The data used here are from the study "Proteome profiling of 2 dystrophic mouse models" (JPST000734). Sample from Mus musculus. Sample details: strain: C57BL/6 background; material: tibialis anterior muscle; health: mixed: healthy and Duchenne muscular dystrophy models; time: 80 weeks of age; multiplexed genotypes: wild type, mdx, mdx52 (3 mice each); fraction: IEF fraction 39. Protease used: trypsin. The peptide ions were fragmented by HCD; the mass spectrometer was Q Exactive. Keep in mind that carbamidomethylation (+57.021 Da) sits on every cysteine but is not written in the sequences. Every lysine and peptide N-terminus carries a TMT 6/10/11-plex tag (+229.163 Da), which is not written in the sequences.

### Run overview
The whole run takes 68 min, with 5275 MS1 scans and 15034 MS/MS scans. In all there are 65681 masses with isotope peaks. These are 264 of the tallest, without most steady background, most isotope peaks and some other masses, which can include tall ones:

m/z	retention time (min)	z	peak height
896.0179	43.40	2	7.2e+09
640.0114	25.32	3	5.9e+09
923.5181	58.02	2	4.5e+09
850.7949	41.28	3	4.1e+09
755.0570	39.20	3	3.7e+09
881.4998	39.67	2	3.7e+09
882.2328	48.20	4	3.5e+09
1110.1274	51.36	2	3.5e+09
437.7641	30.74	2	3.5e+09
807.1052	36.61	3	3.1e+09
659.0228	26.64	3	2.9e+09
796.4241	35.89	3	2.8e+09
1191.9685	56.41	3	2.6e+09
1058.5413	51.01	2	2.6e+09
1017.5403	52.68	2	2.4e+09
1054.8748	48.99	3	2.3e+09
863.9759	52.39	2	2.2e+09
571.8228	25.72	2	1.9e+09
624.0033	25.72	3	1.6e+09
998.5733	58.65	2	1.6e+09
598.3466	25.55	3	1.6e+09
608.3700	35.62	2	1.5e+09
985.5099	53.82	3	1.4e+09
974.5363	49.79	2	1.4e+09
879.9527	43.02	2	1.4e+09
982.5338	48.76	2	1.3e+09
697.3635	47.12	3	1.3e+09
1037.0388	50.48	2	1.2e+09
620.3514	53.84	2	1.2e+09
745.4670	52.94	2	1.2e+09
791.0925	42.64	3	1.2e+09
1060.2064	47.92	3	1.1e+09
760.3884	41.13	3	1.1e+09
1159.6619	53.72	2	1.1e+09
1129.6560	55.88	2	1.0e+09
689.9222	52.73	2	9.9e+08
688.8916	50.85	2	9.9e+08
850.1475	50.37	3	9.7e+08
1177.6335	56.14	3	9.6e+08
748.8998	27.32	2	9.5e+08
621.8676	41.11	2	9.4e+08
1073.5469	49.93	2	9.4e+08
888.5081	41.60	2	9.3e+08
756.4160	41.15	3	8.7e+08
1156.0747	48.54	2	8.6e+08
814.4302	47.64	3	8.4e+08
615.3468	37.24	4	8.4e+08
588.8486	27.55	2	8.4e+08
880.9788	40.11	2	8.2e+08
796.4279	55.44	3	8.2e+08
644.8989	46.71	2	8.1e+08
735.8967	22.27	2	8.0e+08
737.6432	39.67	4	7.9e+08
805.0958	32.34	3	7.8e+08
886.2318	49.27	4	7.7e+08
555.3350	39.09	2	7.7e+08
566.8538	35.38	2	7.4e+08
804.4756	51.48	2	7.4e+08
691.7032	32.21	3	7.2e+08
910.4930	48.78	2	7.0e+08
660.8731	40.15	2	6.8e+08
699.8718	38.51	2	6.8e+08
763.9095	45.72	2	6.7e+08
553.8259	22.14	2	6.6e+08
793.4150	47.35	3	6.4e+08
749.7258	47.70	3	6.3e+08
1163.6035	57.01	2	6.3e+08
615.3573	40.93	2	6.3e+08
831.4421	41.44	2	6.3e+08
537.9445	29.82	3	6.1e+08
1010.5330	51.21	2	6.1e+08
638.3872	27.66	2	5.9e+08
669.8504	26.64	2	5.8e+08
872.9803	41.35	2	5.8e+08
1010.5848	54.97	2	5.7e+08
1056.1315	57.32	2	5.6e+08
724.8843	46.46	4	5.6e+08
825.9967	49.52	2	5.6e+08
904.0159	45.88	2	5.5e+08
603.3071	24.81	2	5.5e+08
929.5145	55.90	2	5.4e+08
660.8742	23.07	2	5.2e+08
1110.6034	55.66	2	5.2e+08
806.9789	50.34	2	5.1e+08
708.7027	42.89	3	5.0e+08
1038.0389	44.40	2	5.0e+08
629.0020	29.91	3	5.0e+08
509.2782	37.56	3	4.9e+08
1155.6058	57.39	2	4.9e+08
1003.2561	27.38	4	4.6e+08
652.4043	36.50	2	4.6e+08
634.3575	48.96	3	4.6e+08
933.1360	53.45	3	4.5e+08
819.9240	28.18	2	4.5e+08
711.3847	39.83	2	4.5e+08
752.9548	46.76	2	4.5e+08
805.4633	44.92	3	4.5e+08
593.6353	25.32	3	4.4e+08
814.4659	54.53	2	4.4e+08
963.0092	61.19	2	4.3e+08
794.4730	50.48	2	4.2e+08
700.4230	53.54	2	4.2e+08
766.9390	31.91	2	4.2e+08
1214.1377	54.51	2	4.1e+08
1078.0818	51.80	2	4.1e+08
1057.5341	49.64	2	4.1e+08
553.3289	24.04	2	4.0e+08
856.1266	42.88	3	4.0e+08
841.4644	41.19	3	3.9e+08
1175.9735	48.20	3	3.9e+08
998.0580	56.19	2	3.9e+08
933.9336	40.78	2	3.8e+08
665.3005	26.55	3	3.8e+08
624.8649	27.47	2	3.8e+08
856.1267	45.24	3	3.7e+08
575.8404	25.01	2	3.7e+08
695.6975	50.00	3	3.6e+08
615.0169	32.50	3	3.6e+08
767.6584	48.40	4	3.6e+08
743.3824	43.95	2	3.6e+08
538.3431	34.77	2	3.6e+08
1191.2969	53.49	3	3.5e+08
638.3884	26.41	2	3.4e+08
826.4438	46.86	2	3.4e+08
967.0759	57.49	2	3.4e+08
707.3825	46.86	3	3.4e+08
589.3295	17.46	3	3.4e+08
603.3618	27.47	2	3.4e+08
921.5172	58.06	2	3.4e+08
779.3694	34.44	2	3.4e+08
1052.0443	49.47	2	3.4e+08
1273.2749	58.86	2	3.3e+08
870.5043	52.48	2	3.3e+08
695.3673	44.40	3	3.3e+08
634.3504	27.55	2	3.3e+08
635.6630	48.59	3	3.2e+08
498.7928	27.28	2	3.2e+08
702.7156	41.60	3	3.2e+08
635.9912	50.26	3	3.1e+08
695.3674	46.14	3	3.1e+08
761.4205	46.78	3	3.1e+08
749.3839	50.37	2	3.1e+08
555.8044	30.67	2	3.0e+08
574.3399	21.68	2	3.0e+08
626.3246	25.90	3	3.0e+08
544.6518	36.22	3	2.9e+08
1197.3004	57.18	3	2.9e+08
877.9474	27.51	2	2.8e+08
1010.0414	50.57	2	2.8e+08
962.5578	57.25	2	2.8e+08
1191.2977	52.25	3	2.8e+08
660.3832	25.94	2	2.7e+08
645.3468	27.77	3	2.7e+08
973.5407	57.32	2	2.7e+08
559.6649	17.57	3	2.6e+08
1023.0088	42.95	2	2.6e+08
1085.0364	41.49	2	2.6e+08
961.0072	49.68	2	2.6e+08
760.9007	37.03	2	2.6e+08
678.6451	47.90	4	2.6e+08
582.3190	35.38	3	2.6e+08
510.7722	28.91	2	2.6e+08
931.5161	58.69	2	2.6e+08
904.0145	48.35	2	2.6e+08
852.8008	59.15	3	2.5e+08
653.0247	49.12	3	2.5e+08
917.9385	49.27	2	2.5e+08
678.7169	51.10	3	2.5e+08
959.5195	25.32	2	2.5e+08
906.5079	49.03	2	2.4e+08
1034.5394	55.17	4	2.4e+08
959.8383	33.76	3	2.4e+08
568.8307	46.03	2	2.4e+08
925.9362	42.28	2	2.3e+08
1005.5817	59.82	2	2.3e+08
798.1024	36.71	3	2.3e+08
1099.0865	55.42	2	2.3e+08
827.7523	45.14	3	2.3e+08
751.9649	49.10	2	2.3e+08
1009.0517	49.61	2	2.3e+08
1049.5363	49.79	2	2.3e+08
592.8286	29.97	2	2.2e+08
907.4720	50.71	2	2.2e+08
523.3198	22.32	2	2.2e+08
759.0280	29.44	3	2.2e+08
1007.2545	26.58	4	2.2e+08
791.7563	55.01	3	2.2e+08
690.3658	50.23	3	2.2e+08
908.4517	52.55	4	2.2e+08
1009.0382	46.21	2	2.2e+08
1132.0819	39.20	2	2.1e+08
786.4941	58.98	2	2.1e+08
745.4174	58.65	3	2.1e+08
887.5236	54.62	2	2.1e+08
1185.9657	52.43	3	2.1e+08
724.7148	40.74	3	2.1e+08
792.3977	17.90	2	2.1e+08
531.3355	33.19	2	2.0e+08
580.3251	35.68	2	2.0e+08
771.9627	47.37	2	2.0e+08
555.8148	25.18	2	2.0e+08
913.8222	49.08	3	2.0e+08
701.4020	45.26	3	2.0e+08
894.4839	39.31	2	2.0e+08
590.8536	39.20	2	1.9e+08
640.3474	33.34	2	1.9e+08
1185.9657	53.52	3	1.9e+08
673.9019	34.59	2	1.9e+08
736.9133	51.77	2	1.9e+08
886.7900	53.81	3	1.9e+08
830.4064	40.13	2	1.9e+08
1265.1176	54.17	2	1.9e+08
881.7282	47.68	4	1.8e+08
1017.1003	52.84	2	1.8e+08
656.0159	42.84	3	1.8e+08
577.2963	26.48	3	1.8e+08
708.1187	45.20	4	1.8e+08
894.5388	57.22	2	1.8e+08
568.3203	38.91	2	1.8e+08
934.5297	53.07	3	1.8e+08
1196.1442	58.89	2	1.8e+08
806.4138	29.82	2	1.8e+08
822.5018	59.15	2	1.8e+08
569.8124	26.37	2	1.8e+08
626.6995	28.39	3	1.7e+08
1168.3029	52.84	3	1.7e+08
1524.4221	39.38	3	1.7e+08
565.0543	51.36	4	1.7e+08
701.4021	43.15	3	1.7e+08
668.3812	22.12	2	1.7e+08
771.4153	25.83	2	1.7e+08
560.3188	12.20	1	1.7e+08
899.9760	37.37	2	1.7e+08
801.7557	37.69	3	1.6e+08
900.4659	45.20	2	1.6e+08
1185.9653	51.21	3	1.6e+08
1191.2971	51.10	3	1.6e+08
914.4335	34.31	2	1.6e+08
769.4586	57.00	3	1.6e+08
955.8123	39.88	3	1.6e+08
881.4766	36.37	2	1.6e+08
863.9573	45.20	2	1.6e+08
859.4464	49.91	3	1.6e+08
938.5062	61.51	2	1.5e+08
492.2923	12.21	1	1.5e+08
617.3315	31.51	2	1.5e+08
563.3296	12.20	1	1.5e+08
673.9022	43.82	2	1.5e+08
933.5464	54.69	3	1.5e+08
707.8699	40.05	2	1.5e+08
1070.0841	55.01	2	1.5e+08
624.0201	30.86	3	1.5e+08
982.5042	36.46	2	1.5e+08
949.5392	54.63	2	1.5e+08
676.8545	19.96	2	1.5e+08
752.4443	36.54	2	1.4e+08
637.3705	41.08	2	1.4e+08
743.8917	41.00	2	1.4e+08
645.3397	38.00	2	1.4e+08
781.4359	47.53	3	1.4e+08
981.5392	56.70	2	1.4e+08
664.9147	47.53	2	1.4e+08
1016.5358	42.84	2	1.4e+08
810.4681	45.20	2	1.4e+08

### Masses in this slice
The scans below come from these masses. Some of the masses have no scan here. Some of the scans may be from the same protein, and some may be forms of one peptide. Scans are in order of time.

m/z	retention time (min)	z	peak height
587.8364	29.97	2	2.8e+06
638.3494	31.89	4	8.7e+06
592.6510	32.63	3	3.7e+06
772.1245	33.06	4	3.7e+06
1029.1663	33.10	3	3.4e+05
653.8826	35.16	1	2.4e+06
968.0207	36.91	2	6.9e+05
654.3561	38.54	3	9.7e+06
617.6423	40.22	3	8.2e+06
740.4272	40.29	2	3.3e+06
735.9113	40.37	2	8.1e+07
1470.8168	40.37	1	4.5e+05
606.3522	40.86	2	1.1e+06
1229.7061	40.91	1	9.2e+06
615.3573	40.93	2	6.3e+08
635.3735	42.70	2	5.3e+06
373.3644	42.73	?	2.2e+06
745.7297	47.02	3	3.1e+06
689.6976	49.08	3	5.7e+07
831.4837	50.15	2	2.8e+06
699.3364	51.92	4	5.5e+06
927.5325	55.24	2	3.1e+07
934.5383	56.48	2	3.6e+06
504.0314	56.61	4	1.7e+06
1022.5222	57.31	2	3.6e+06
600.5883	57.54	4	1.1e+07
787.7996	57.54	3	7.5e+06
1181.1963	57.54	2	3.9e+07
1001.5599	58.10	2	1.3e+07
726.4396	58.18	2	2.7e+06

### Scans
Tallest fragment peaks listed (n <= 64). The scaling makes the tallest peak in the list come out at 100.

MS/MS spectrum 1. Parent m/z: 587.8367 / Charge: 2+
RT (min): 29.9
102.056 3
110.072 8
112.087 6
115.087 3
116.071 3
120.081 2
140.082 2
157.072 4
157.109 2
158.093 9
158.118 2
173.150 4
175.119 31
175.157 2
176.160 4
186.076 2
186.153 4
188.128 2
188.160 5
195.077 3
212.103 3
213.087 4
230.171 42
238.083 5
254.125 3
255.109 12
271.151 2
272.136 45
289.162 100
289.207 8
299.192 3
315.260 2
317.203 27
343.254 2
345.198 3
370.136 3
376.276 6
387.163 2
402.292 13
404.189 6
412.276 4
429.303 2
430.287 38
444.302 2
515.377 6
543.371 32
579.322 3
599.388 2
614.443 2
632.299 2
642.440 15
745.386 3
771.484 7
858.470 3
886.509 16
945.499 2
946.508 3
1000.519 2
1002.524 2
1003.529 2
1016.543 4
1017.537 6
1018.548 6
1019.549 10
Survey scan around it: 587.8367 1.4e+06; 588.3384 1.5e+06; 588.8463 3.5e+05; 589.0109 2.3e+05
Fragment assignments:
mz,ion
102.056,imm(E)
112.087,imm(R-NH3)
157.109,y1-H2O
158.093,y1-NH3
175.119,y1
230.171,intact tag
271.151,y2-H2O
272.136,y2-NH3
289.162,y2
289.207,a1
317.203,b1
387.163,y3-NH3
402.292,a2
404.189,y3
412.276,b2-H2O
430.287,b2
515.377,a3
543.371,b3
579.322,precursor-NH3²⁺
614.443,a4
632.299,y5
642.440,b4
745.386,y6
771.484,b5
858.470,y7
886.509,b6
Candidate peptides:
1) SIIVEDNR (99%)
Protein: Mitochondrial import inner membrane translocase subunit Tim21 (Timm21, Q8CCM6)

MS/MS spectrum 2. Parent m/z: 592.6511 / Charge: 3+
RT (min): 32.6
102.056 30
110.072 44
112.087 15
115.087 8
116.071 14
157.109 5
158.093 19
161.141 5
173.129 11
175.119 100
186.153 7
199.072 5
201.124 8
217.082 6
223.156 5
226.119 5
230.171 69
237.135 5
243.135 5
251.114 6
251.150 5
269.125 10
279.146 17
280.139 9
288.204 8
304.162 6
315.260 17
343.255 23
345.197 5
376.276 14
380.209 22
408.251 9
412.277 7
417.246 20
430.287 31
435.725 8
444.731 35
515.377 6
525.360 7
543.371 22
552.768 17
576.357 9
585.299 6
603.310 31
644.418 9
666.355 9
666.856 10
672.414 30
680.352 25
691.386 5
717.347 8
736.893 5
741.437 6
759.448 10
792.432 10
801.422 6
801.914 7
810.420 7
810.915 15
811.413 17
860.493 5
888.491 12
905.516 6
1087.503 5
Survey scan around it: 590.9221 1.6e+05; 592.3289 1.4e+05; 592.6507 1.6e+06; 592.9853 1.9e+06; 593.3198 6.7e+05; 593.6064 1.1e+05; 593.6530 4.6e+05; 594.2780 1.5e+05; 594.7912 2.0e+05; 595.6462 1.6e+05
Fragment assignments:
mz,ion
102.056,imm(E)
112.087,imm(R-NH3)
157.109,y1-H2O
158.093,y1-NH3
173.129,int SL-CO
175.119,y1
199.072,int ES-H2O
201.124,int SL
217.082,int ES
230.171,intact tag
243.135,int LE
304.162,y2
315.260,a1
343.255,b1
380.209,y6²⁺
412.277,b2-H2O
417.246,y3
430.287,b2
435.725,y7-H2O²⁺
444.731,y7²⁺
515.377,a3
525.360,b3-H2O
543.371,b3
552.768,y9²⁺
585.299,y5-H2O
603.310,y5
644.418,a4
672.414,b4
680.352,b10²⁺
717.347,y12²⁺
736.893,b11²⁺
741.437,b5-H2O
759.448,b5
801.422,b12²⁺
860.493,a6
888.491,b6
1087.503,y9-NH3
Candidate peptides:
1) ISLESEERGELER (99%)
Protein: Dystrophin (Dmd, P11531)

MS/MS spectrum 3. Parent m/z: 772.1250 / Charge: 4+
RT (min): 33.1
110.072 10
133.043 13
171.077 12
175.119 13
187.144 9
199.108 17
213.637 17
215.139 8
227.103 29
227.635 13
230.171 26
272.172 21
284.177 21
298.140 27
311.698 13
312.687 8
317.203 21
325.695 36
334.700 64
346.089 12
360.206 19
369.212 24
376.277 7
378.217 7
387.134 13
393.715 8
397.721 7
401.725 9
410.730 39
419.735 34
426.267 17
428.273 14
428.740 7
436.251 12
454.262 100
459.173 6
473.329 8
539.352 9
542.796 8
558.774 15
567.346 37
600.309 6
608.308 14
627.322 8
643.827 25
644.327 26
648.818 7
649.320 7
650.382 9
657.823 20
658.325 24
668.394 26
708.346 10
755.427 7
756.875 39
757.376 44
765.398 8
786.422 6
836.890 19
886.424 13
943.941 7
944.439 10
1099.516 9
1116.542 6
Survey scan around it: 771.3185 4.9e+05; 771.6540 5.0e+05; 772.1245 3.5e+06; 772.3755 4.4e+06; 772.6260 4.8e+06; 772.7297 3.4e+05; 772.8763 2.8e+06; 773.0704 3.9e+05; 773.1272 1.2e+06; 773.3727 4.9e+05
Fragment assignments:
mz,ion
110.072,imm(H)
133.043,imm(C(cam))
175.119,y1
187.144,int LT-CO
199.108,int PE-CO
215.139,int LT
227.103,int PE
227.635,b2²⁺
230.171,intact tag
272.172,y2
284.177,b3²⁺
298.140,int PEA
317.203,b1
325.695,b4-H2O²⁺
334.700,b4²⁺
346.089,int DDD
369.212,b5-H2O²⁺
378.217,b5²⁺
387.134,int CPE
393.715,y7²⁺
419.735,b6-H2O²⁺
426.267,a2
428.273,y3
428.740,b6²⁺
436.251,b2-H2O
454.262,b2
459.173,int LDDD
539.352,a3
542.796,b8²⁺
558.774,y11²⁺
567.346,b3
600.309,b9²⁺
608.308,y12²⁺
627.322,y5-NH3
643.827,y13²⁺
644.327,y13²⁺+i
648.818,b10-H2O²⁺
649.320,b10-H2O²⁺+i
650.382,b4-H2O
657.823,b10²⁺
658.325,b10²⁺+i
668.394,b4
708.346,y14²⁺
755.427,b5
756.875,y15²⁺
757.376,y15²⁺+i
786.422,y7
836.890,y16²⁺
886.424,y17²⁺
943.941,y18²⁺
944.439,y18²⁺+i
1099.516,y11-NH3
1116.542,y11
Candidate peptides:
1) SHLTSTLDDDVCPEAVGSGEAASERPR (99%)
Protein: Proline rich basic protein 1 (Prob1, A0A087WR45)

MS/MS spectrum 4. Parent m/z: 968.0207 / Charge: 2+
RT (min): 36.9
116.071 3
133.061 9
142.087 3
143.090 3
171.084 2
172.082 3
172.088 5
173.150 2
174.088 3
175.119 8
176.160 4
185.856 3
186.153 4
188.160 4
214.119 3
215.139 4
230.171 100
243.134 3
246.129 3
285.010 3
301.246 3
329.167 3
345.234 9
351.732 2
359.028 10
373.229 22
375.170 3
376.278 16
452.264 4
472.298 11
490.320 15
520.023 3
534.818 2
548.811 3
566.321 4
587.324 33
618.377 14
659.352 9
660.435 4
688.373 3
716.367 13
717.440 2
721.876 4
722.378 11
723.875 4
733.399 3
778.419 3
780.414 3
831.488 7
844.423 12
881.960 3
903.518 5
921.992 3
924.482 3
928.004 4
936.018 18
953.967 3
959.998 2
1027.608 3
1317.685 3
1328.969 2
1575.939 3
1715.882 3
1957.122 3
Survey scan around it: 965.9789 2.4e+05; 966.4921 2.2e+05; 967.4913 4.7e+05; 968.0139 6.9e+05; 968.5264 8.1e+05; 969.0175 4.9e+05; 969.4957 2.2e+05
Fragment assignments:
mz,ion
230.171,intact tag
345.234,a1
373.229,b1
375.170,int M(ox)LN
376.278,y1
472.298,b2
490.320,y2
587.324,b3
618.377,y3
688.373,a4
716.367,b4
717.440,y4
831.488,y5
844.423,b5
936.018,precursor-CH4SO²⁺
1027.608,y7-CH4SO
Candidate peptides:
1) E(me)VDEQM(ox)LNVQNK (90%)
Protein: Tubulin beta-2A chain (Tubb2a, Q7TMM9) (or a close relative)

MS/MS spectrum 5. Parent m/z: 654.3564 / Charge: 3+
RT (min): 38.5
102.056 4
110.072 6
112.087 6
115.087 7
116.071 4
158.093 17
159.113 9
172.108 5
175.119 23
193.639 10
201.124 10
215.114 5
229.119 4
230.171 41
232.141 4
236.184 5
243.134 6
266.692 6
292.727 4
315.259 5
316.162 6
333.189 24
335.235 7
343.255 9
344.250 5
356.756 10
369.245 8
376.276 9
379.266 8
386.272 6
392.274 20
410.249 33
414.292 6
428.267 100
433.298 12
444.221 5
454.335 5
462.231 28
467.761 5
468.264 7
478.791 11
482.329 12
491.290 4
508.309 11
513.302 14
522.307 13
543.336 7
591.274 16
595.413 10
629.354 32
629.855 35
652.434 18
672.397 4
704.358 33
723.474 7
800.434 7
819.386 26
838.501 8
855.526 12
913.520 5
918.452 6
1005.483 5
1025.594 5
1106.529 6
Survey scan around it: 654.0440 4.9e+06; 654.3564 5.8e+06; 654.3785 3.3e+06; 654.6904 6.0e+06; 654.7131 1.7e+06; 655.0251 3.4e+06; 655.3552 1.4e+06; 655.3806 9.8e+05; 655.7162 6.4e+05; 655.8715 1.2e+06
Fragment assignments:
mz,ion
102.056,imm(E)
112.087,imm(R-NH3)
158.093,y1-NH3
175.119,y1
193.639,b1²⁺
201.124,int DL-CO
215.114,y2-NH3
229.119,int DL
230.171,intact tag
232.141,y2
243.134,int LE
316.162,y3-NH3
333.189,y3
335.235,b4²⁺
386.272,b1
428.267,b6²⁺
444.221,y4-H2O
462.231,y4
478.791,b7²⁺
482.329,b2-NH3
513.302,b8-H2O²⁺
522.307,b8²⁺
591.274,y5
595.413,b3-NH3
629.354,b10²⁺
629.855,b10²⁺+i
652.434,b4-NH3
704.358,y6
723.474,b5-NH3
819.386,y7
838.501,b6-NH3
855.526,b6
918.452,y8
1005.483,y9
1025.594,b8-H2O
1106.529,y10
Candidate peptides:
1) RILGADTSVDLEETGR (99%)
Protein: ATP synthase F(1) complex subunit alpha, mitochondrial (Atp5f1a, Q03265)

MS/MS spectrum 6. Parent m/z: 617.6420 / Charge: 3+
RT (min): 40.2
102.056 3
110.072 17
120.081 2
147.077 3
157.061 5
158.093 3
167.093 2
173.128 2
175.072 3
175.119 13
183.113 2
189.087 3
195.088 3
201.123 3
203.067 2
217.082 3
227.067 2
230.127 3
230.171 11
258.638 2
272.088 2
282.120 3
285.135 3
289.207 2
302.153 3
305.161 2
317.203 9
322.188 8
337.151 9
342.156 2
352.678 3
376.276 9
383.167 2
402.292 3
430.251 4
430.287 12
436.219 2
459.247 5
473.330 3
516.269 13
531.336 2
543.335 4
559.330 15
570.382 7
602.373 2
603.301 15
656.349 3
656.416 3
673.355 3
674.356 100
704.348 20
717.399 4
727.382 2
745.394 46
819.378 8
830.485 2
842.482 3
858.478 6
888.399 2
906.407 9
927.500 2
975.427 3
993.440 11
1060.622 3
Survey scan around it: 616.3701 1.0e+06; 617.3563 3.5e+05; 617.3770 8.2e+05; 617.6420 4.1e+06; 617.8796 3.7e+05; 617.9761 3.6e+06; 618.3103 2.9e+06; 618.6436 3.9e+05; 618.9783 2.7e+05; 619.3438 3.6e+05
Fragment assignments:
mz,ion
102.056,imm(E)
110.072,imm(H)
120.081,imm(F)
147.077,int SS-CO
157.061,int SS-H2O
158.093,y1-NH3
167.093,int GH-CO
173.128,int LS-CO
175.072,int SS
175.119,y1
183.113,int LS-H2O
189.087,int TS
195.088,int GH
201.123,int LS
203.067,int SD
217.082,int DT
230.127,y3²⁺
230.171,intact tag
258.638,y4²⁺
282.120,int SGH
285.135,int HF
289.207,a1
302.153,y5²⁺
305.161,y2-NH3
317.203,b1
322.188,y2
342.156,int GHF
352.678,y6²⁺
383.167,int TSGH
402.292,a2
430.287,b2
459.247,y3
516.269,y4
531.336,a3
559.330,b3
603.301,y5
656.349,b4-H2O
674.356,b4
704.348,y6
717.399,a5
727.382,b5-H2O
745.394,b5
819.378,y7
830.485,a6
858.478,b6
888.399,y8-H2O
906.407,y8
927.500,b7-H2O
975.427,y9-H2O
993.440,y9
Candidate peptides:
1) SLEDALSSDTSGHFR (99%)
Protein: Annexin A6 (Anxa6, P14824)

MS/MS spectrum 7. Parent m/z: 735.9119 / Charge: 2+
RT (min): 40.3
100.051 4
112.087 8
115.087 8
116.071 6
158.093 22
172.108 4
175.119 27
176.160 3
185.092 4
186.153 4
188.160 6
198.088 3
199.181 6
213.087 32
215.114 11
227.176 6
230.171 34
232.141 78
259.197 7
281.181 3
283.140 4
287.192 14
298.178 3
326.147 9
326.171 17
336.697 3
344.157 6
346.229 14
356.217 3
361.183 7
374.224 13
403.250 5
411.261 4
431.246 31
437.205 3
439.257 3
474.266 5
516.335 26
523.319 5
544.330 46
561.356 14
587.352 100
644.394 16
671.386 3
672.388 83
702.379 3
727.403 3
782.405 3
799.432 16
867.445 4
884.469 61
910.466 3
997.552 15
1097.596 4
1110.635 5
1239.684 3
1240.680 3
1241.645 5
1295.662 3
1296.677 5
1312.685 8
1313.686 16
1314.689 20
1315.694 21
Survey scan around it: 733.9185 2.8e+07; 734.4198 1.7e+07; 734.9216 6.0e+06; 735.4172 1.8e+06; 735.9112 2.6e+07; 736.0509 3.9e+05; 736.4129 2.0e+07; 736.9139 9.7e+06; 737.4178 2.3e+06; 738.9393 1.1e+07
Fragment assignments:
mz,ion
112.087,imm(R-NH3)
158.093,y1-NH3
175.119,y1
185.092,int PD-CO
199.181,int LI-CO
213.087,int PD
215.114,y2-NH3
227.176,int LI
230.171,intact tag
232.141,y2
259.197,a1
287.192,b1
326.171,int PDL
344.157,y3-NH3
346.229,a2
356.217,b2-H2O
361.183,y3
374.224,b2
403.250,a3
431.246,b3
439.257,int PDLI
474.266,y4
516.335,a4
544.330,b4
587.352,y5
644.394,a5
672.388,b5
702.379,y6
727.403,precursor-NH3²⁺
782.405,y7-NH3
799.432,y7
867.445,b7-NH3
884.469,b7
910.466,y8-NH3
997.552,b8
1097.596,y10
1110.635,b9
1239.684,b10
1240.680,b10+i
Candidate peptides:
1) GSGLQPDLIEGR (99%)
Protein: Ankyrin-1 (Ank1, Q02357)

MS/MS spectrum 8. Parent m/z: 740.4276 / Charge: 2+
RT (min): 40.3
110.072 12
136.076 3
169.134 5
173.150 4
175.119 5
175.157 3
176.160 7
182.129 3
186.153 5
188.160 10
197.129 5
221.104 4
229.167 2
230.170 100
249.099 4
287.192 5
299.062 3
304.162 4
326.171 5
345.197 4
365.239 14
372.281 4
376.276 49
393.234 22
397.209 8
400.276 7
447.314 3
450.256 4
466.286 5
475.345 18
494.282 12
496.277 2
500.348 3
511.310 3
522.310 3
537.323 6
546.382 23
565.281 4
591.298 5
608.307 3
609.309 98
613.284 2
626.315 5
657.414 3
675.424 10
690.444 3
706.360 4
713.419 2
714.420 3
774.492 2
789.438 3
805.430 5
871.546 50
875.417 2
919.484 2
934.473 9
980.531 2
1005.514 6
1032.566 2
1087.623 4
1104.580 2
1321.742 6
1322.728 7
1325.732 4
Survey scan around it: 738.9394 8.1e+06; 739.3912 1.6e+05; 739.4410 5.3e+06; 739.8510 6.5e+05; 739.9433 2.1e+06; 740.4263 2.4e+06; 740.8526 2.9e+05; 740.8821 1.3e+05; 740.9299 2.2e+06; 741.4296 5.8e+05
Fragment assignments:
mz,ion
136.076,imm(Y)
169.134,int PV-CO
197.129,int PV
230.170,intact tag
326.171,int PVE
365.239,a1
376.276,y1
393.234,b1
397.209,int PVEA
466.286,a2
475.345,y2
494.282,b2
496.277,int PVEAV
546.382,y3
591.298,b3-H2O
609.309,b3
657.414,y4-H2O
675.424,y4
706.360,b4
774.492,y5
805.430,b5
871.546,y6
934.473,b6
1005.514,b7
1087.623,y8
1104.580,b8
Candidate peptides:
1) YTDPVEAVK (99%)
Protein: Succinyl-CoA:3-ketoacid coenzyme A transferase 1, mitochondrial (Oxct1, Q9D0K2)

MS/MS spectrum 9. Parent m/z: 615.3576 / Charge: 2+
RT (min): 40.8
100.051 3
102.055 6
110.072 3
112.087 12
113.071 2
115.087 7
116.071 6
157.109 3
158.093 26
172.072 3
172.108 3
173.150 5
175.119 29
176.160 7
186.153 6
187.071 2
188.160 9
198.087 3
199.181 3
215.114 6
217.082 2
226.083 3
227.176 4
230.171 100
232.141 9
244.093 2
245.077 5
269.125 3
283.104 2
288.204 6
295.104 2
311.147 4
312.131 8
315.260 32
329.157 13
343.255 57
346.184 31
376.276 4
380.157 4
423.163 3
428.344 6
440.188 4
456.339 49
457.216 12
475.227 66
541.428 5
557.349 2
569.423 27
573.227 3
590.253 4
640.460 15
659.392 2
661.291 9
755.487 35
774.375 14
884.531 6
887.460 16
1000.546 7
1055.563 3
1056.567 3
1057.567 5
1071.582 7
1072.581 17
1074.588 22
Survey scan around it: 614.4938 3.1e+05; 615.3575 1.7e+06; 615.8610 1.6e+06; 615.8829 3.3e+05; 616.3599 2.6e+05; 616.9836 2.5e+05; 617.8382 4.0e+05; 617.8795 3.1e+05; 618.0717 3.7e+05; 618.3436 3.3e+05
Fragment assignments:
mz,ion
102.055,imm(E)
112.087,imm(R-NH3)
157.109,y1-H2O
158.093,y1-NH3
172.072,int NG
175.119,y1
187.071,int AD
199.181,int LL-CO
215.114,y2-NH3
217.082,int DE-CO
226.083,int EN-H2O
227.176,int LL
230.171,intact tag
232.141,y2
244.093,int EN
245.077,int DE
315.260,a1
329.157,y3-NH3
343.255,b1
346.184,y3
428.344,a2
456.339,b2
457.216,y4-H2O
475.227,y4
541.428,a3
569.423,b3
573.227,y5-NH3
590.253,y5
640.460,b4
661.291,y6
755.487,b5
774.375,y7
884.531,b6
887.460,y8
Candidate peptides:
1) LLLADENGR (99%)
Protein: Electrogenic aspartate/glutamate antiporter SLC25A12, mitochondrial (Slc25a12, Q8BH59)

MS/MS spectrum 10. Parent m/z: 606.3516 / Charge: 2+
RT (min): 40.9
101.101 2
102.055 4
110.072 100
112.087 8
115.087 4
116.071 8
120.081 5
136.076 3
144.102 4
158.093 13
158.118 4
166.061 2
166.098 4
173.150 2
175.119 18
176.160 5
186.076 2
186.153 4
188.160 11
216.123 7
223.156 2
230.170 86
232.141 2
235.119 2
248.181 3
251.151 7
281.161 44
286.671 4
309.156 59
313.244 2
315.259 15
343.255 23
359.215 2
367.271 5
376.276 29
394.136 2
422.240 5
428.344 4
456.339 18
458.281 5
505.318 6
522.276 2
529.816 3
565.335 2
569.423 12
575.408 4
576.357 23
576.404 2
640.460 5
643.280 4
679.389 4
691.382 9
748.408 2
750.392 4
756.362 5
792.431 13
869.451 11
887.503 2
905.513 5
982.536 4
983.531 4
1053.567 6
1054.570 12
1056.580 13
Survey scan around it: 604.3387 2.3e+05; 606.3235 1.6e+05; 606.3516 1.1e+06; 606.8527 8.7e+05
Compared with scan 9, this peptide measures about 18.01 Da lighter. Shared peaks include that scan's b1, b2, b3, b4, y1 and y2. Moved by the same mass: scan 9's y6 to 643.280, y7 to 756.362, y8 to 869.451.
Fragment assignments:
mz,ion
102.055,imm(E)
112.087,imm(R-NH3)
158.093,y1-NH3
175.119,y1
230.170,intact tag
232.141,y2
315.259,a1
343.255,b1
428.344,a2
456.339,b2
569.423,b3
640.460,b4
643.280,y6
756.362,y7
869.451,y8
Candidate peptides:
1) LLLAD(-h2o)ENGR (80%)
2) LLLADE(-h2o)NGR (10%)
The site of the modification is ambiguous.
Protein: Electrogenic aspartate/glutamate antiporter SLC25A12, mitochondrial (Slc25a12, Q8BH59)

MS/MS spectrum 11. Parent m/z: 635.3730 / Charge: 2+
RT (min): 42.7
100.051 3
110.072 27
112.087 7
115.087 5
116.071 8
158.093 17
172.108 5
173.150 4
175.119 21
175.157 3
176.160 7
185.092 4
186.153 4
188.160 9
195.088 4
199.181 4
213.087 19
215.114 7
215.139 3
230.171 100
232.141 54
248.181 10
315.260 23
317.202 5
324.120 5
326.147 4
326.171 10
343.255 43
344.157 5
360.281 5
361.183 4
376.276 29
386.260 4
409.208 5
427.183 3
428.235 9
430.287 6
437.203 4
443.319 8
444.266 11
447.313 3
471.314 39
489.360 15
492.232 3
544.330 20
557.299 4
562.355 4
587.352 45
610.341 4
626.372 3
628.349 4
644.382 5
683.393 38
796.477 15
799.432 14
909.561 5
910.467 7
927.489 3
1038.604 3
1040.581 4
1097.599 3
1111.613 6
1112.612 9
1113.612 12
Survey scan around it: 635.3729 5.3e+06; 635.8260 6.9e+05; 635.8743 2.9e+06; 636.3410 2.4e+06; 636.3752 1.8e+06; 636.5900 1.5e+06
Against scan 7, this peptide measures about 201.08 Da lighter. Shared peaks include scan 7's y1, y2, y3, y5 and y7. Shifted by that mass: that scan's b4 to 343.255 (b1 here), b5 to 471.314 (b2 here), b7 to 683.393 (b4 here), b8 to 796.477 (b5 here), b9 to 909.561 (b6 here).
Fragment assignments:
mz,ion
112.087,imm(R-NH3)
158.093,y1-NH3
175.119,y1
185.092,int PD-CO
213.087,int PD
215.114,y2-NH3
230.171,intact tag
232.141,y2
315.260,a1
326.171,int PDL
343.255,b1
344.157,y3-NH3
361.183,y3
443.319,a2
471.314,b2
587.352,y5
626.372,precursor-H2O²⁺
683.393,b4
796.477,b5
799.432,y7
909.561,b6
910.467,y8-NH3
927.489,y8
1038.604,b7
Candidate peptides:
1) LQPDLIEGR (99%)
Protein: Ankyrin-1 (Ank1, Q02357)

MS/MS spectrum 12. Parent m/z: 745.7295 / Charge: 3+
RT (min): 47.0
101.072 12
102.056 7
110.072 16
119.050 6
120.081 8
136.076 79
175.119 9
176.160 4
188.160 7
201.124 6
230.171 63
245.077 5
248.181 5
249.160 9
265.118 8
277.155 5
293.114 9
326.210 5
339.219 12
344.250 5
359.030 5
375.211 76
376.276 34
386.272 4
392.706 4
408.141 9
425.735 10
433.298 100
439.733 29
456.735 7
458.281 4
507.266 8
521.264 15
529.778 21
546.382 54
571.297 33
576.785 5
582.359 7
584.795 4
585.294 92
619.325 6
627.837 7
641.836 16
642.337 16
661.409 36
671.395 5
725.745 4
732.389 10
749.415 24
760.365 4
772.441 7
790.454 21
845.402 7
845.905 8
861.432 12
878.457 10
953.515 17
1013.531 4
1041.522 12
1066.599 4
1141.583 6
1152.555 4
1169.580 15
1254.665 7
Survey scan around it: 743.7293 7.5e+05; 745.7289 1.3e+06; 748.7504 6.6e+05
Fragment assignments:
mz,ion
101.072,imm(Q)
102.056,imm(E)
120.081,imm(F)
136.076,imm(Y)
230.171,intact tag
245.077,int DE
249.160,int LY-CO
265.118,int EY-CO
277.155,int LY
293.114,int EY
375.211,b4²⁺
376.276,y1
386.272,b1
408.141,int DEY
433.298,y2
439.733,b5²⁺
521.264,b6²⁺
546.382,y3
576.785,b7-NH3²⁺
585.294,b7²⁺
641.836,b8²⁺
642.337,b8²⁺+i
661.409,y4
732.389,b4-NH3
749.415,b4
772.441,y5-H2O
790.454,y5
845.402,b11²⁺
845.905,b11²⁺+i
861.432,b5-NH3
878.457,b5
953.515,y6
1013.531,a6
1041.522,b6
1066.599,y7
1141.583,a7
1152.555,b7-NH3
1169.580,b7
Candidate peptides:
1) RFTDEYQLYEDIGK (99%)
Protein: Calcium/calmodulin-dependent protein kinase type II subunit beta (Camk2b, P28652)

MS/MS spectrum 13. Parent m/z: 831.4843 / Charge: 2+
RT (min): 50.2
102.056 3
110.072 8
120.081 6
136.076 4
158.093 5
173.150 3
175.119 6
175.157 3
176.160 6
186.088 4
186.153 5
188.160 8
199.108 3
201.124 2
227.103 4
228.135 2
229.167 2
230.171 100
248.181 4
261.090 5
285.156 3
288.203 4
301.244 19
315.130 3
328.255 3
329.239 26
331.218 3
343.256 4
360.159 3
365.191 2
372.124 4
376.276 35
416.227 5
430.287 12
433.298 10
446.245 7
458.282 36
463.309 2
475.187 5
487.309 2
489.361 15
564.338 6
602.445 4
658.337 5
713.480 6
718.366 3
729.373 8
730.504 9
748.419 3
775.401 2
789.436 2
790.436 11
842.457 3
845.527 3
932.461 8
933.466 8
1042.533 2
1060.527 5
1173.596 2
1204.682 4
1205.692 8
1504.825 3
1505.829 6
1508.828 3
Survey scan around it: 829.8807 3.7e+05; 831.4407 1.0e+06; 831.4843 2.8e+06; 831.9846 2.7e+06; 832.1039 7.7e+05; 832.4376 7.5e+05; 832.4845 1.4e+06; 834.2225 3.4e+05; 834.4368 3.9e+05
Fragment assignments:
mz,ion
102.056,imm(E)
230.171,intact tag
301.244,a1
329.239,b1
360.159,int P(ox)M(ox)V
376.276,y1
430.287,a2
458.282,b2
475.187,int P(ox)M(ox)VD
489.361,y2
602.445,y3
713.480,y4-NH3
718.366,b4
730.504,y4
845.527,y5
932.461,b6
933.466,b6+i
1060.527,b7
1173.596,b8
1204.682,y8
Candidate peptides:
1) VEP(ox)M(ox)VDQLLK (90%)
Protein: Isoleucine--tRNA ligase, cytoplasmic (Iars1, Q8BU30)

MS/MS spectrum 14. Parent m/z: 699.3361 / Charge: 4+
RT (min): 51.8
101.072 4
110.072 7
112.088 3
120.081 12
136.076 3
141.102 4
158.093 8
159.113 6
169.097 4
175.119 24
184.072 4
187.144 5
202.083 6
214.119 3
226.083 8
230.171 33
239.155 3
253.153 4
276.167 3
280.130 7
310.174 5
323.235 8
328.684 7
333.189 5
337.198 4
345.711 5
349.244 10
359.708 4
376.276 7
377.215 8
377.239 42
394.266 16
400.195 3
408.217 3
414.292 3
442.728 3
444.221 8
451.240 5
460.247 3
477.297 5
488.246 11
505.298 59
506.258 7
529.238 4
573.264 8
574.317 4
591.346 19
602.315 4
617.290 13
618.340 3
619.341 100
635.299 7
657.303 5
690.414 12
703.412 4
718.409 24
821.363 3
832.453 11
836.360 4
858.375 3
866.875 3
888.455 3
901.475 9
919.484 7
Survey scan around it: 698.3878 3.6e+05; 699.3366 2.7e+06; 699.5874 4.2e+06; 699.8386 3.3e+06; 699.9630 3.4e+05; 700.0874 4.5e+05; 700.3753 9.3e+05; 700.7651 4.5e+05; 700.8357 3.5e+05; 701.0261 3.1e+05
Fragment assignments:
mz,ion
101.072,imm(Q)
112.088,imm(R-NH3)
120.081,imm(F)
158.093,y1-NH3
175.119,y1
184.072,int NS-H2O
202.083,int NS
214.119,int NV
230.171,intact tag
276.167,y2
349.244,a1
377.215,y3
377.239,b1
488.246,y4-H2O
505.298,b2
506.258,y4
573.264,y20⁴⁺
591.346,a3
602.315,b3-NH3
617.290,y5-H2O
619.341,b3
635.299,y5
690.414,a4
718.409,b4
832.453,b5
901.475,b6-H2O
919.484,b6
Candidate peptides:
1) FQNVNSVTLFVQSNQGEEETTR + a calcium ion in place of two protons (+37.947 Da) (site open) (90%)
Protein: Thioredoxin-like protein 1 (Txnl1, Q8CDN6)

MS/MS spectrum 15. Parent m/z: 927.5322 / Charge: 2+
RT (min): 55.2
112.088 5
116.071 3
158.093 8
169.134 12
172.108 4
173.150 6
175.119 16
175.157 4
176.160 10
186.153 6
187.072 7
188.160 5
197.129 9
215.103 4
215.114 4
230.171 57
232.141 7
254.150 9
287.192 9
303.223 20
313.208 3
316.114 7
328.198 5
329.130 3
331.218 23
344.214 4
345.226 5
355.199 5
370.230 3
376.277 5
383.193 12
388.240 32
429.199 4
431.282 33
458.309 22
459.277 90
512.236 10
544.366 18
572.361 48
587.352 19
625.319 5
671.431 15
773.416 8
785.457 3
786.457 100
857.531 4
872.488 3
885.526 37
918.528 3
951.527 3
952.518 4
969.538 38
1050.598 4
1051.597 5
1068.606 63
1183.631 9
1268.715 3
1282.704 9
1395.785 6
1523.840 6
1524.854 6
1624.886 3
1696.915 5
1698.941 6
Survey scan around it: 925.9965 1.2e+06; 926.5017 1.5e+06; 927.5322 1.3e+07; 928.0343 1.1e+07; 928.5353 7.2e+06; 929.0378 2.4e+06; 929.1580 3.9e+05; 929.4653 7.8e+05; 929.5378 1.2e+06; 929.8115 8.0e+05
Fragment assignments:
mz,ion
112.088,imm(R-NH3)
158.093,y1-NH3
169.134,int VP-CO
175.119,y1
187.072,int GE
197.129,int VP
215.103,int VD
215.114,y2-NH3
230.171,intact tag
232.141,y2
254.150,int PVG
303.223,a1
316.114,int GEE
328.198,y3-NH3
331.218,b1
345.226,y3
370.230,b2-H2O
383.193,int PVGE
388.240,b2
429.199,int GEEL
431.282,a3
458.309,y4
459.277,b3
512.236,int PVGEE
544.366,a4
572.361,b4
587.352,y5
625.319,int PVGEEL
671.431,b5
773.416,y7
786.457,b6
857.531,a7
872.488,y8
885.526,b7
918.528,precursor-H2O²⁺
951.527,y9-H2O
952.518,y9-NH3
969.538,y9
1050.598,y10-H2O
1051.597,y10-H2O+i
1068.606,y10
1183.631,y11
1282.704,y12
1395.785,y13
1523.840,y15
1524.854,y15+i
Candidate peptides:
1) TGAIVDVPVGEELLGR (99%)
Protein: ATP synthase F(1) complex subunit alpha, mitochondrial (Atp5f1a, Q03265)

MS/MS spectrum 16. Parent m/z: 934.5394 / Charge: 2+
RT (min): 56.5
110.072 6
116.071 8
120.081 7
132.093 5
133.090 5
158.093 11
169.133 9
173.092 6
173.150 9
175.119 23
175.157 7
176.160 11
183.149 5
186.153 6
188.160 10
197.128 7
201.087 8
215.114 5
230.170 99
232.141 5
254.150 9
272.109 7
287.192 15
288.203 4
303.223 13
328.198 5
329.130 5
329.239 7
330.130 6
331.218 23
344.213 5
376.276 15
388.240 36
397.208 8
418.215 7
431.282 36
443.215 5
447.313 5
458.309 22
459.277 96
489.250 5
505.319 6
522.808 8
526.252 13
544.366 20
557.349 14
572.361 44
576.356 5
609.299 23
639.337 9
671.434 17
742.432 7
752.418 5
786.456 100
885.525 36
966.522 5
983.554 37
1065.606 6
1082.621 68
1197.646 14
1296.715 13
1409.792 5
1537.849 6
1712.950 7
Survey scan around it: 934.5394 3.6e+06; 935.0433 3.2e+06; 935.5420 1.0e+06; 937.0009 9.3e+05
Fragment assignments:
mz,ion
158.093,y1-NH3
169.133,int VP-CO
173.092,int GE(me)-CO
175.119,y1
197.128,int VP
201.087,int GE(me)
215.114,y2-NH3
230.170,intact tag
232.141,y2
254.150,int PVG
303.223,a1
328.198,y3-NH3
330.130,int GE(me)E
331.218,b1
388.240,b2
397.208,int PVGE(me)
431.282,a3
443.215,int GE(me)EL
458.309,y4
459.277,b3
526.252,int PVGE(me)E
544.366,a4
572.361,b4
639.337,int PVGE(me)EL
671.434,b5
786.456,b6
885.525,b7
966.522,y9-NH3
983.554,y9
1082.621,y10
1197.646,y11
1296.715,y12
1409.792,y13
1537.849,y15
Candidate peptides:
1) TGAIVDVPVGE(me)ELLGR (45%)
2) TGAIVDVPVGEE(me)LLGR (45%)
The site of the modification is ambiguous.
Protein: ATP synthase F(1) complex subunit alpha, mitochondrial (Atp5f1a, Q03265)

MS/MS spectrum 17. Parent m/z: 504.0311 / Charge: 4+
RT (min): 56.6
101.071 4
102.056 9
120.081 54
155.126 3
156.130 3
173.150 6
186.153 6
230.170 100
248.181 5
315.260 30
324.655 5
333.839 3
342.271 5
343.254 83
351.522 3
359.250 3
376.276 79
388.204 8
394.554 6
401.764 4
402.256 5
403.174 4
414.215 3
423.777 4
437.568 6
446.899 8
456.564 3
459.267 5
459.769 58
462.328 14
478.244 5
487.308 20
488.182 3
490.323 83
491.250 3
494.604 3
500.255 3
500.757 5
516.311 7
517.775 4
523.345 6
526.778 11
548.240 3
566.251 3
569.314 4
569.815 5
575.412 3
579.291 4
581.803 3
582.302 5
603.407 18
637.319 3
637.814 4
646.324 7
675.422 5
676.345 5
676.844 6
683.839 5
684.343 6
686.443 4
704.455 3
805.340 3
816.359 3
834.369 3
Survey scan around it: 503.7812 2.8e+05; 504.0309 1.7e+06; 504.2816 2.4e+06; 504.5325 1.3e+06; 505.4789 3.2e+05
Fragment assignments:
mz,ion
101.071,imm(Q)
102.056,imm(E)
120.081,imm(F)
230.170,intact tag
315.260,a1
343.254,b1
359.250,y1-NH3
376.276,y1
462.328,a2
487.308,y2-H2O
490.323,b2
491.250,int FLTE
517.775,y7-H2O²⁺
526.778,y7²⁺
548.240,int PLE(ca)GL
575.412,a3
581.803,y8-H2O²⁺
582.302,y8-H2O²⁺+i
603.407,b3
646.324,y9-H2O²⁺
675.422,y4
686.443,b4-H2O
704.455,b4
Candidate peptides:
1) IFLTEQPLEGLEK plus a calcium ion in place of two protons (+37.947 Da), site not determined (90%)
Protein: Dystrophin (Dmd, P11531)

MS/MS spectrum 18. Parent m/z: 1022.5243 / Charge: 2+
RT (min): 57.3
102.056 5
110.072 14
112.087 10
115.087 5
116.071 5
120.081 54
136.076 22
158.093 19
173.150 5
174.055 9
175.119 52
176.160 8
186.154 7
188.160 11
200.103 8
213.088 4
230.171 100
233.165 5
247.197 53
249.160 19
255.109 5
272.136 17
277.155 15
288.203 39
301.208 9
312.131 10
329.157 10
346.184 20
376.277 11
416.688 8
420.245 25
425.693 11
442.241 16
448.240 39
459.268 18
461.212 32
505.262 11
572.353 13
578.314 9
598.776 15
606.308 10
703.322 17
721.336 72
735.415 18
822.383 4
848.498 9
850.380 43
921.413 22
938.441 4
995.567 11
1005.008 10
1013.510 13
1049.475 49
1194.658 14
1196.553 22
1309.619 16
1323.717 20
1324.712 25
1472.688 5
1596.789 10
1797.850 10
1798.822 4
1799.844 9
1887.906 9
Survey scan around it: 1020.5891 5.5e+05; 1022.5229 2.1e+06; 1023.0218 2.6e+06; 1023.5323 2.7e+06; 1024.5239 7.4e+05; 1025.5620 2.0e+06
Fragment assignments:
mz,ion
102.056,imm(E)
112.087,imm(R-NH3)
120.081,imm(F)
136.076,imm(Y)
158.093,y1-NH3
175.119,y1
200.103,int AQ
230.171,intact tag
249.160,int IY-CO
272.136,y2-NH3
277.155,int IY
329.157,y3-NH3
346.184,y3
420.245,a1
442.241,y4-NH3
448.240,b1
459.268,y4
505.262,b2
572.353,y5
578.314,a3
606.308,b3
703.322,b4-H2O
721.336,b4
735.415,y6
822.383,a5
848.498,y7
850.380,b5
921.413,b6
995.567,y8
1013.510,precursor-H2O²⁺
1049.475,b7
1194.658,y10
1196.553,b8
1309.619,b9
1323.717,y11
1324.712,y11+i
1472.688,b10
1596.789,y14
Candidate peptides:
1) W(diox)GTDEAQFIYILGNR (90%)
Protein: Annexin A6 (Anxa6, P14824)

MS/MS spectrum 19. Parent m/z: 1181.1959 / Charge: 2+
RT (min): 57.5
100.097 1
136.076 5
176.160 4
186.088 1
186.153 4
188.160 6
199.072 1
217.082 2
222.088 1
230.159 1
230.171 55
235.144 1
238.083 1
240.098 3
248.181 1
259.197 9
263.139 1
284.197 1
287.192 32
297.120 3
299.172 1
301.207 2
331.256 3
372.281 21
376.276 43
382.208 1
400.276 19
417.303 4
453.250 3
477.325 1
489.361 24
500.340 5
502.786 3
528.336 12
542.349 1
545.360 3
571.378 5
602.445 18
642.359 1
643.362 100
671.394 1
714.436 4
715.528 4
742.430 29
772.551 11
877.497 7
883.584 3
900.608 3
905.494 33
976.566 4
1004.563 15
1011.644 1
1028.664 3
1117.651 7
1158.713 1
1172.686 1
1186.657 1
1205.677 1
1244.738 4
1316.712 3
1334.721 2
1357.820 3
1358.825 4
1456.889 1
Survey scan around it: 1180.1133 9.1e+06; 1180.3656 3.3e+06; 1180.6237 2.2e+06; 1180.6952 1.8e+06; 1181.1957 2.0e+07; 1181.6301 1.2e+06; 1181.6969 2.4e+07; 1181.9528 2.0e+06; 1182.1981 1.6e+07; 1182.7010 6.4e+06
Fragment assignments:
mz,ion
136.076,imm(Y)
186.088,int QG
199.072,int SE-H2O
217.082,int SE
230.171,intact tag
235.144,int VY-CO
259.197,a1
263.139,int VY
284.197,int GLL
287.192,b1
299.172,int QGL
372.281,a2
376.276,y1
400.276,b2
489.361,y2
500.340,a3
528.336,b3
602.445,y3
643.362,b4
714.436,a5
715.528,y4
742.430,b5
772.551,y5
877.497,a6
883.584,y6-NH3
900.608,y6
905.494,b6
976.566,a7
1004.563,b7
1011.644,y7-NH3
1028.664,y7
1117.651,b8
1172.686,precursor-NH3²⁺
1244.738,y9
1357.820,y10
1358.825,y10+i
1456.889,y11
Candidate peptides:
1) GIQDVYVLSEQQGLLLK (99%)
Protein: Major vault protein (Mvp, Q9EQK5)

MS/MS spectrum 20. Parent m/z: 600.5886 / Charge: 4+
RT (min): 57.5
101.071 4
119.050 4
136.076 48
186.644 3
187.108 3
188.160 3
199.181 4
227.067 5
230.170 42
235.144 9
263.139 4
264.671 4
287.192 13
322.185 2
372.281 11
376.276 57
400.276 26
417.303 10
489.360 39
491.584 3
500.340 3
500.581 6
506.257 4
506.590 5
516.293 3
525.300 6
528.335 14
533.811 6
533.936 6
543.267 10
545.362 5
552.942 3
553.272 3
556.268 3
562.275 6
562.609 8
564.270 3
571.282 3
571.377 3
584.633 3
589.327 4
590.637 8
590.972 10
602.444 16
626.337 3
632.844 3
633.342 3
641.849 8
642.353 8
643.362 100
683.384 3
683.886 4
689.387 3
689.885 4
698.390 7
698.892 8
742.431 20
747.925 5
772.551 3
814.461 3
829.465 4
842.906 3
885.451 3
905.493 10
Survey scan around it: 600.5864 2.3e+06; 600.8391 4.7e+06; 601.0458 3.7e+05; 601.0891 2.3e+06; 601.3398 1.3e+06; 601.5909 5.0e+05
Compared with scan 19, this peptide measures about 37.95 Da heavier. Shared peaks include scan 19's b3, b4, b5, b6, y1, y2, y3 and y5.
Fragment assignments:
mz,ion
101.071,imm(Q)
136.076,imm(Y)
230.170,intact tag
235.144,int VY-CO
263.139,int VY
287.192,b1
372.281,a2
376.276,y1
400.276,b2
489.360,y2
500.340,a3
528.335,b3
589.327,y8-H2O²⁺
602.444,y3
626.337,b4-NH3
632.844,y9-H2O²⁺
633.342,y9-H2O²⁺+i
641.849,y9²⁺
642.353,y9²⁺+i
643.362,b4
689.387,y10-H2O²⁺
689.885,y10-H2O²⁺+i
698.390,y10²⁺
698.892,y10²⁺+i
742.431,b5
747.925,y11²⁺
772.551,y5
905.493,b6
Candidate peptides:
1) GIQDVYVLSEQQGLLLK and a calcium ion in place of two protons (+37.947 Da), position not fixed by the fragments (90%)
Protein: Major vault protein (Mvp, Q9EQK5)

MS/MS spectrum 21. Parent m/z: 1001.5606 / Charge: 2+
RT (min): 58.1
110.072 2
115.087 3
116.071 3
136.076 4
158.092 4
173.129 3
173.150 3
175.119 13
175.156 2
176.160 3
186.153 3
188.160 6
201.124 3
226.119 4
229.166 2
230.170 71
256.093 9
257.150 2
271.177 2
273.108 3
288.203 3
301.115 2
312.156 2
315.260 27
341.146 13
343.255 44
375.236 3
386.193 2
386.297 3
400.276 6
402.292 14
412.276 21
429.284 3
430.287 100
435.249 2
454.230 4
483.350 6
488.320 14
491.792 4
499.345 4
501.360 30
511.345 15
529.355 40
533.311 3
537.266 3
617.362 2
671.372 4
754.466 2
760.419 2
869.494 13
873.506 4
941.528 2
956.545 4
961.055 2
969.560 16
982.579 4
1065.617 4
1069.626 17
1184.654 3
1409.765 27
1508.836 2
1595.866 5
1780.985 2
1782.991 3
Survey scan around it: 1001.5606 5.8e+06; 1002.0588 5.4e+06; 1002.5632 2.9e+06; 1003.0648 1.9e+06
Fragment assignments:
mz,ion
158.092,y1-NH3
173.129,int LS-CO
175.119,y1
201.124,int LS
226.119,int PQ
230.170,intact tag
257.150,int IE(me)
271.177,y2-NH3
273.108,int E(me)E
288.203,y2
315.260,a1
341.146,int PQD
343.255,b1
375.236,y3
386.193,int IE(me)E
402.292,a2
412.276,b2-H2O
430.287,b2
454.230,int PQDL
488.320,y4
501.360,a3
511.345,b3-H2O
529.355,b3
617.362,y5
754.466,b5
760.419,y6
869.494,b6
873.506,y7
956.545,y8-CH4SO
969.560,precursor-CH4SO²⁺
982.579,b7
1065.617,b8-CH4SO
1069.626,y9-CH4SO
1184.654,y10-CH4SO
1409.765,y12-CH4SO
1508.836,y13-CH4SO
1595.866,y14-CH4SO
Candidate peptides:
1) LSVPQDLM(ox)IE(me)ELSLR (85%)
Protein: Myozenin-3 (Myoz3, Q8R4E4)

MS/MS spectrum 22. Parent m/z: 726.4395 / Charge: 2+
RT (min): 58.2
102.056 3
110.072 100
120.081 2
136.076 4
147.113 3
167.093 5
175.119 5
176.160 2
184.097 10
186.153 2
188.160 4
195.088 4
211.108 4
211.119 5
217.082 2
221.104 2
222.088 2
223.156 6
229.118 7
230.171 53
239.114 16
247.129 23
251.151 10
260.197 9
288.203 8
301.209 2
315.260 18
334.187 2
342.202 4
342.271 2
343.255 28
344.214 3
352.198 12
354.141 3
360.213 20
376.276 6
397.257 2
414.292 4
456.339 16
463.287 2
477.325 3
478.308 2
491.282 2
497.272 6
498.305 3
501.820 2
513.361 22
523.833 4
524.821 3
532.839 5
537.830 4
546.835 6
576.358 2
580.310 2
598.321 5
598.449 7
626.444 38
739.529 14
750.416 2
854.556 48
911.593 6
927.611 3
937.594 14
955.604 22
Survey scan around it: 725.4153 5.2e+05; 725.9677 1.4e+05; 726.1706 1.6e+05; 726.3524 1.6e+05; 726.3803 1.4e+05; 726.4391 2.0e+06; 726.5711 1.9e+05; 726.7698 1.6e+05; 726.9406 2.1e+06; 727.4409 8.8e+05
Fragment assignments: none
Candidate peptides: none found

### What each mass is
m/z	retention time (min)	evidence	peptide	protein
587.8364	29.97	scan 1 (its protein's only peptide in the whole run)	SIIVEDNR	Timm21 (rests on one peptide)
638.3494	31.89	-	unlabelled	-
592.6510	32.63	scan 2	ISLESEERGELER	Dmd
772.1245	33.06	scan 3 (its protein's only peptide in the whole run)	SHLTSTLDDDVCPEAVGSGEAASERPR	Prob1 (rests on one peptide)
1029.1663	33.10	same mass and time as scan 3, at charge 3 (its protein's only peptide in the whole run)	SHLTSTLDDDVCPEAVGSGEAASERPR	Prob1 (rests on one peptide)
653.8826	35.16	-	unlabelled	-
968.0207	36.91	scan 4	E(me)VDEQM(ox)LNVQNK	Tubb2a (or a close relative)
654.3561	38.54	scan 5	RILGADTSVDLEETGR	Atp5f1a
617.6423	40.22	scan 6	SLEDALSSDTSGHFR	Anxa6
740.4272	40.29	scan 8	YTDPVEAVK	Oxct1
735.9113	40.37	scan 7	GSGLQPDLIEGR	Ank1
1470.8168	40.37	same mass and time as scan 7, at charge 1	GSGLQPDLIEGR	Ank1
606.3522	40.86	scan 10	LLLAD(-h2o)ENGR (site uncertain)	Slc25a12
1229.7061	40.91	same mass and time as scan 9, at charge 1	LLLADENGR	Slc25a12
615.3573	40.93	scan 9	LLLADENGR	Slc25a12
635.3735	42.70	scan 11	LQPDLIEGR	Ank1
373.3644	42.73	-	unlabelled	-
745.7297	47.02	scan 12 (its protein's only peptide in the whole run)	RFTDEYQLYEDIGK	Camk2b (rests on one peptide)
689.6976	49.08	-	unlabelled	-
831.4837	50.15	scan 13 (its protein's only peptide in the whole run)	VEP(ox)M(ox)VDQLLK	Iars1 (rests on one peptide)
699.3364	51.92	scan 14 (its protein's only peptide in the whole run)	FQNVNSVTLFVQSNQGEEETTR plus a calcium ion in place of two protons (+37.947 Da), site not determined	Txnl1 (rests on one peptide)
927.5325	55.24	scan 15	TGAIVDVPVGEELLGR	Atp5f1a
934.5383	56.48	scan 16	TGAIVDVPVGE(me)ELLGR (site uncertain)	Atp5f1a
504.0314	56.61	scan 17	IFLTEQPLEGLEK and a calcium ion in place of two protons (+37.947 Da), position not fixed by the fragments	Dmd
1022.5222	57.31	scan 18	W(diox)GTDEAQFIYILGNR	Anxa6
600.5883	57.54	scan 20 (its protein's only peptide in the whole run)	GIQDVYVLSEQQGLLLK, carrying a calcium ion in place of two protons (+37.947 Da) at an undetermined site	Mvp (rests on one peptide)
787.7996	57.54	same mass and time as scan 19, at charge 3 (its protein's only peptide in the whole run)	GIQDVYVLSEQQGLLLK	Mvp (rests on one peptide)
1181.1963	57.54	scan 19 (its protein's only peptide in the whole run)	GIQDVYVLSEQQGLLLK	Mvp (rests on one peptide)
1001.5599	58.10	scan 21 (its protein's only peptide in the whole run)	LSVPQDLM(ox)IE(me)ELSLR	Myoz3 (rests on one peptide)
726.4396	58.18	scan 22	unlabelled	-

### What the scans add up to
- Scans 2 and 17: 2 peptides of Dystrophin (Dmd, P11531). These scans cover residues 2864-2876 and 3489-3501 of its 3678 residues.
- Scans 5, 15 and 16: 2 peptides of ATP synthase F(1) complex subunit alpha, mitochondrial (Atp5f1a, Q03265). These scans cover residues 58-73 and 134-149 of its 553 residues.
- Scans 6 and 18: 2 peptides of Annexin A6 (Anxa6, P14824). These scans cover residues 192-206 and 484-498 of its 673 residues.
- Scans 7 and 11: 2 peptides of Ankyrin-1 (Ank1, Q02357). These scans cover residues 1835-1846 of its 1862 residues.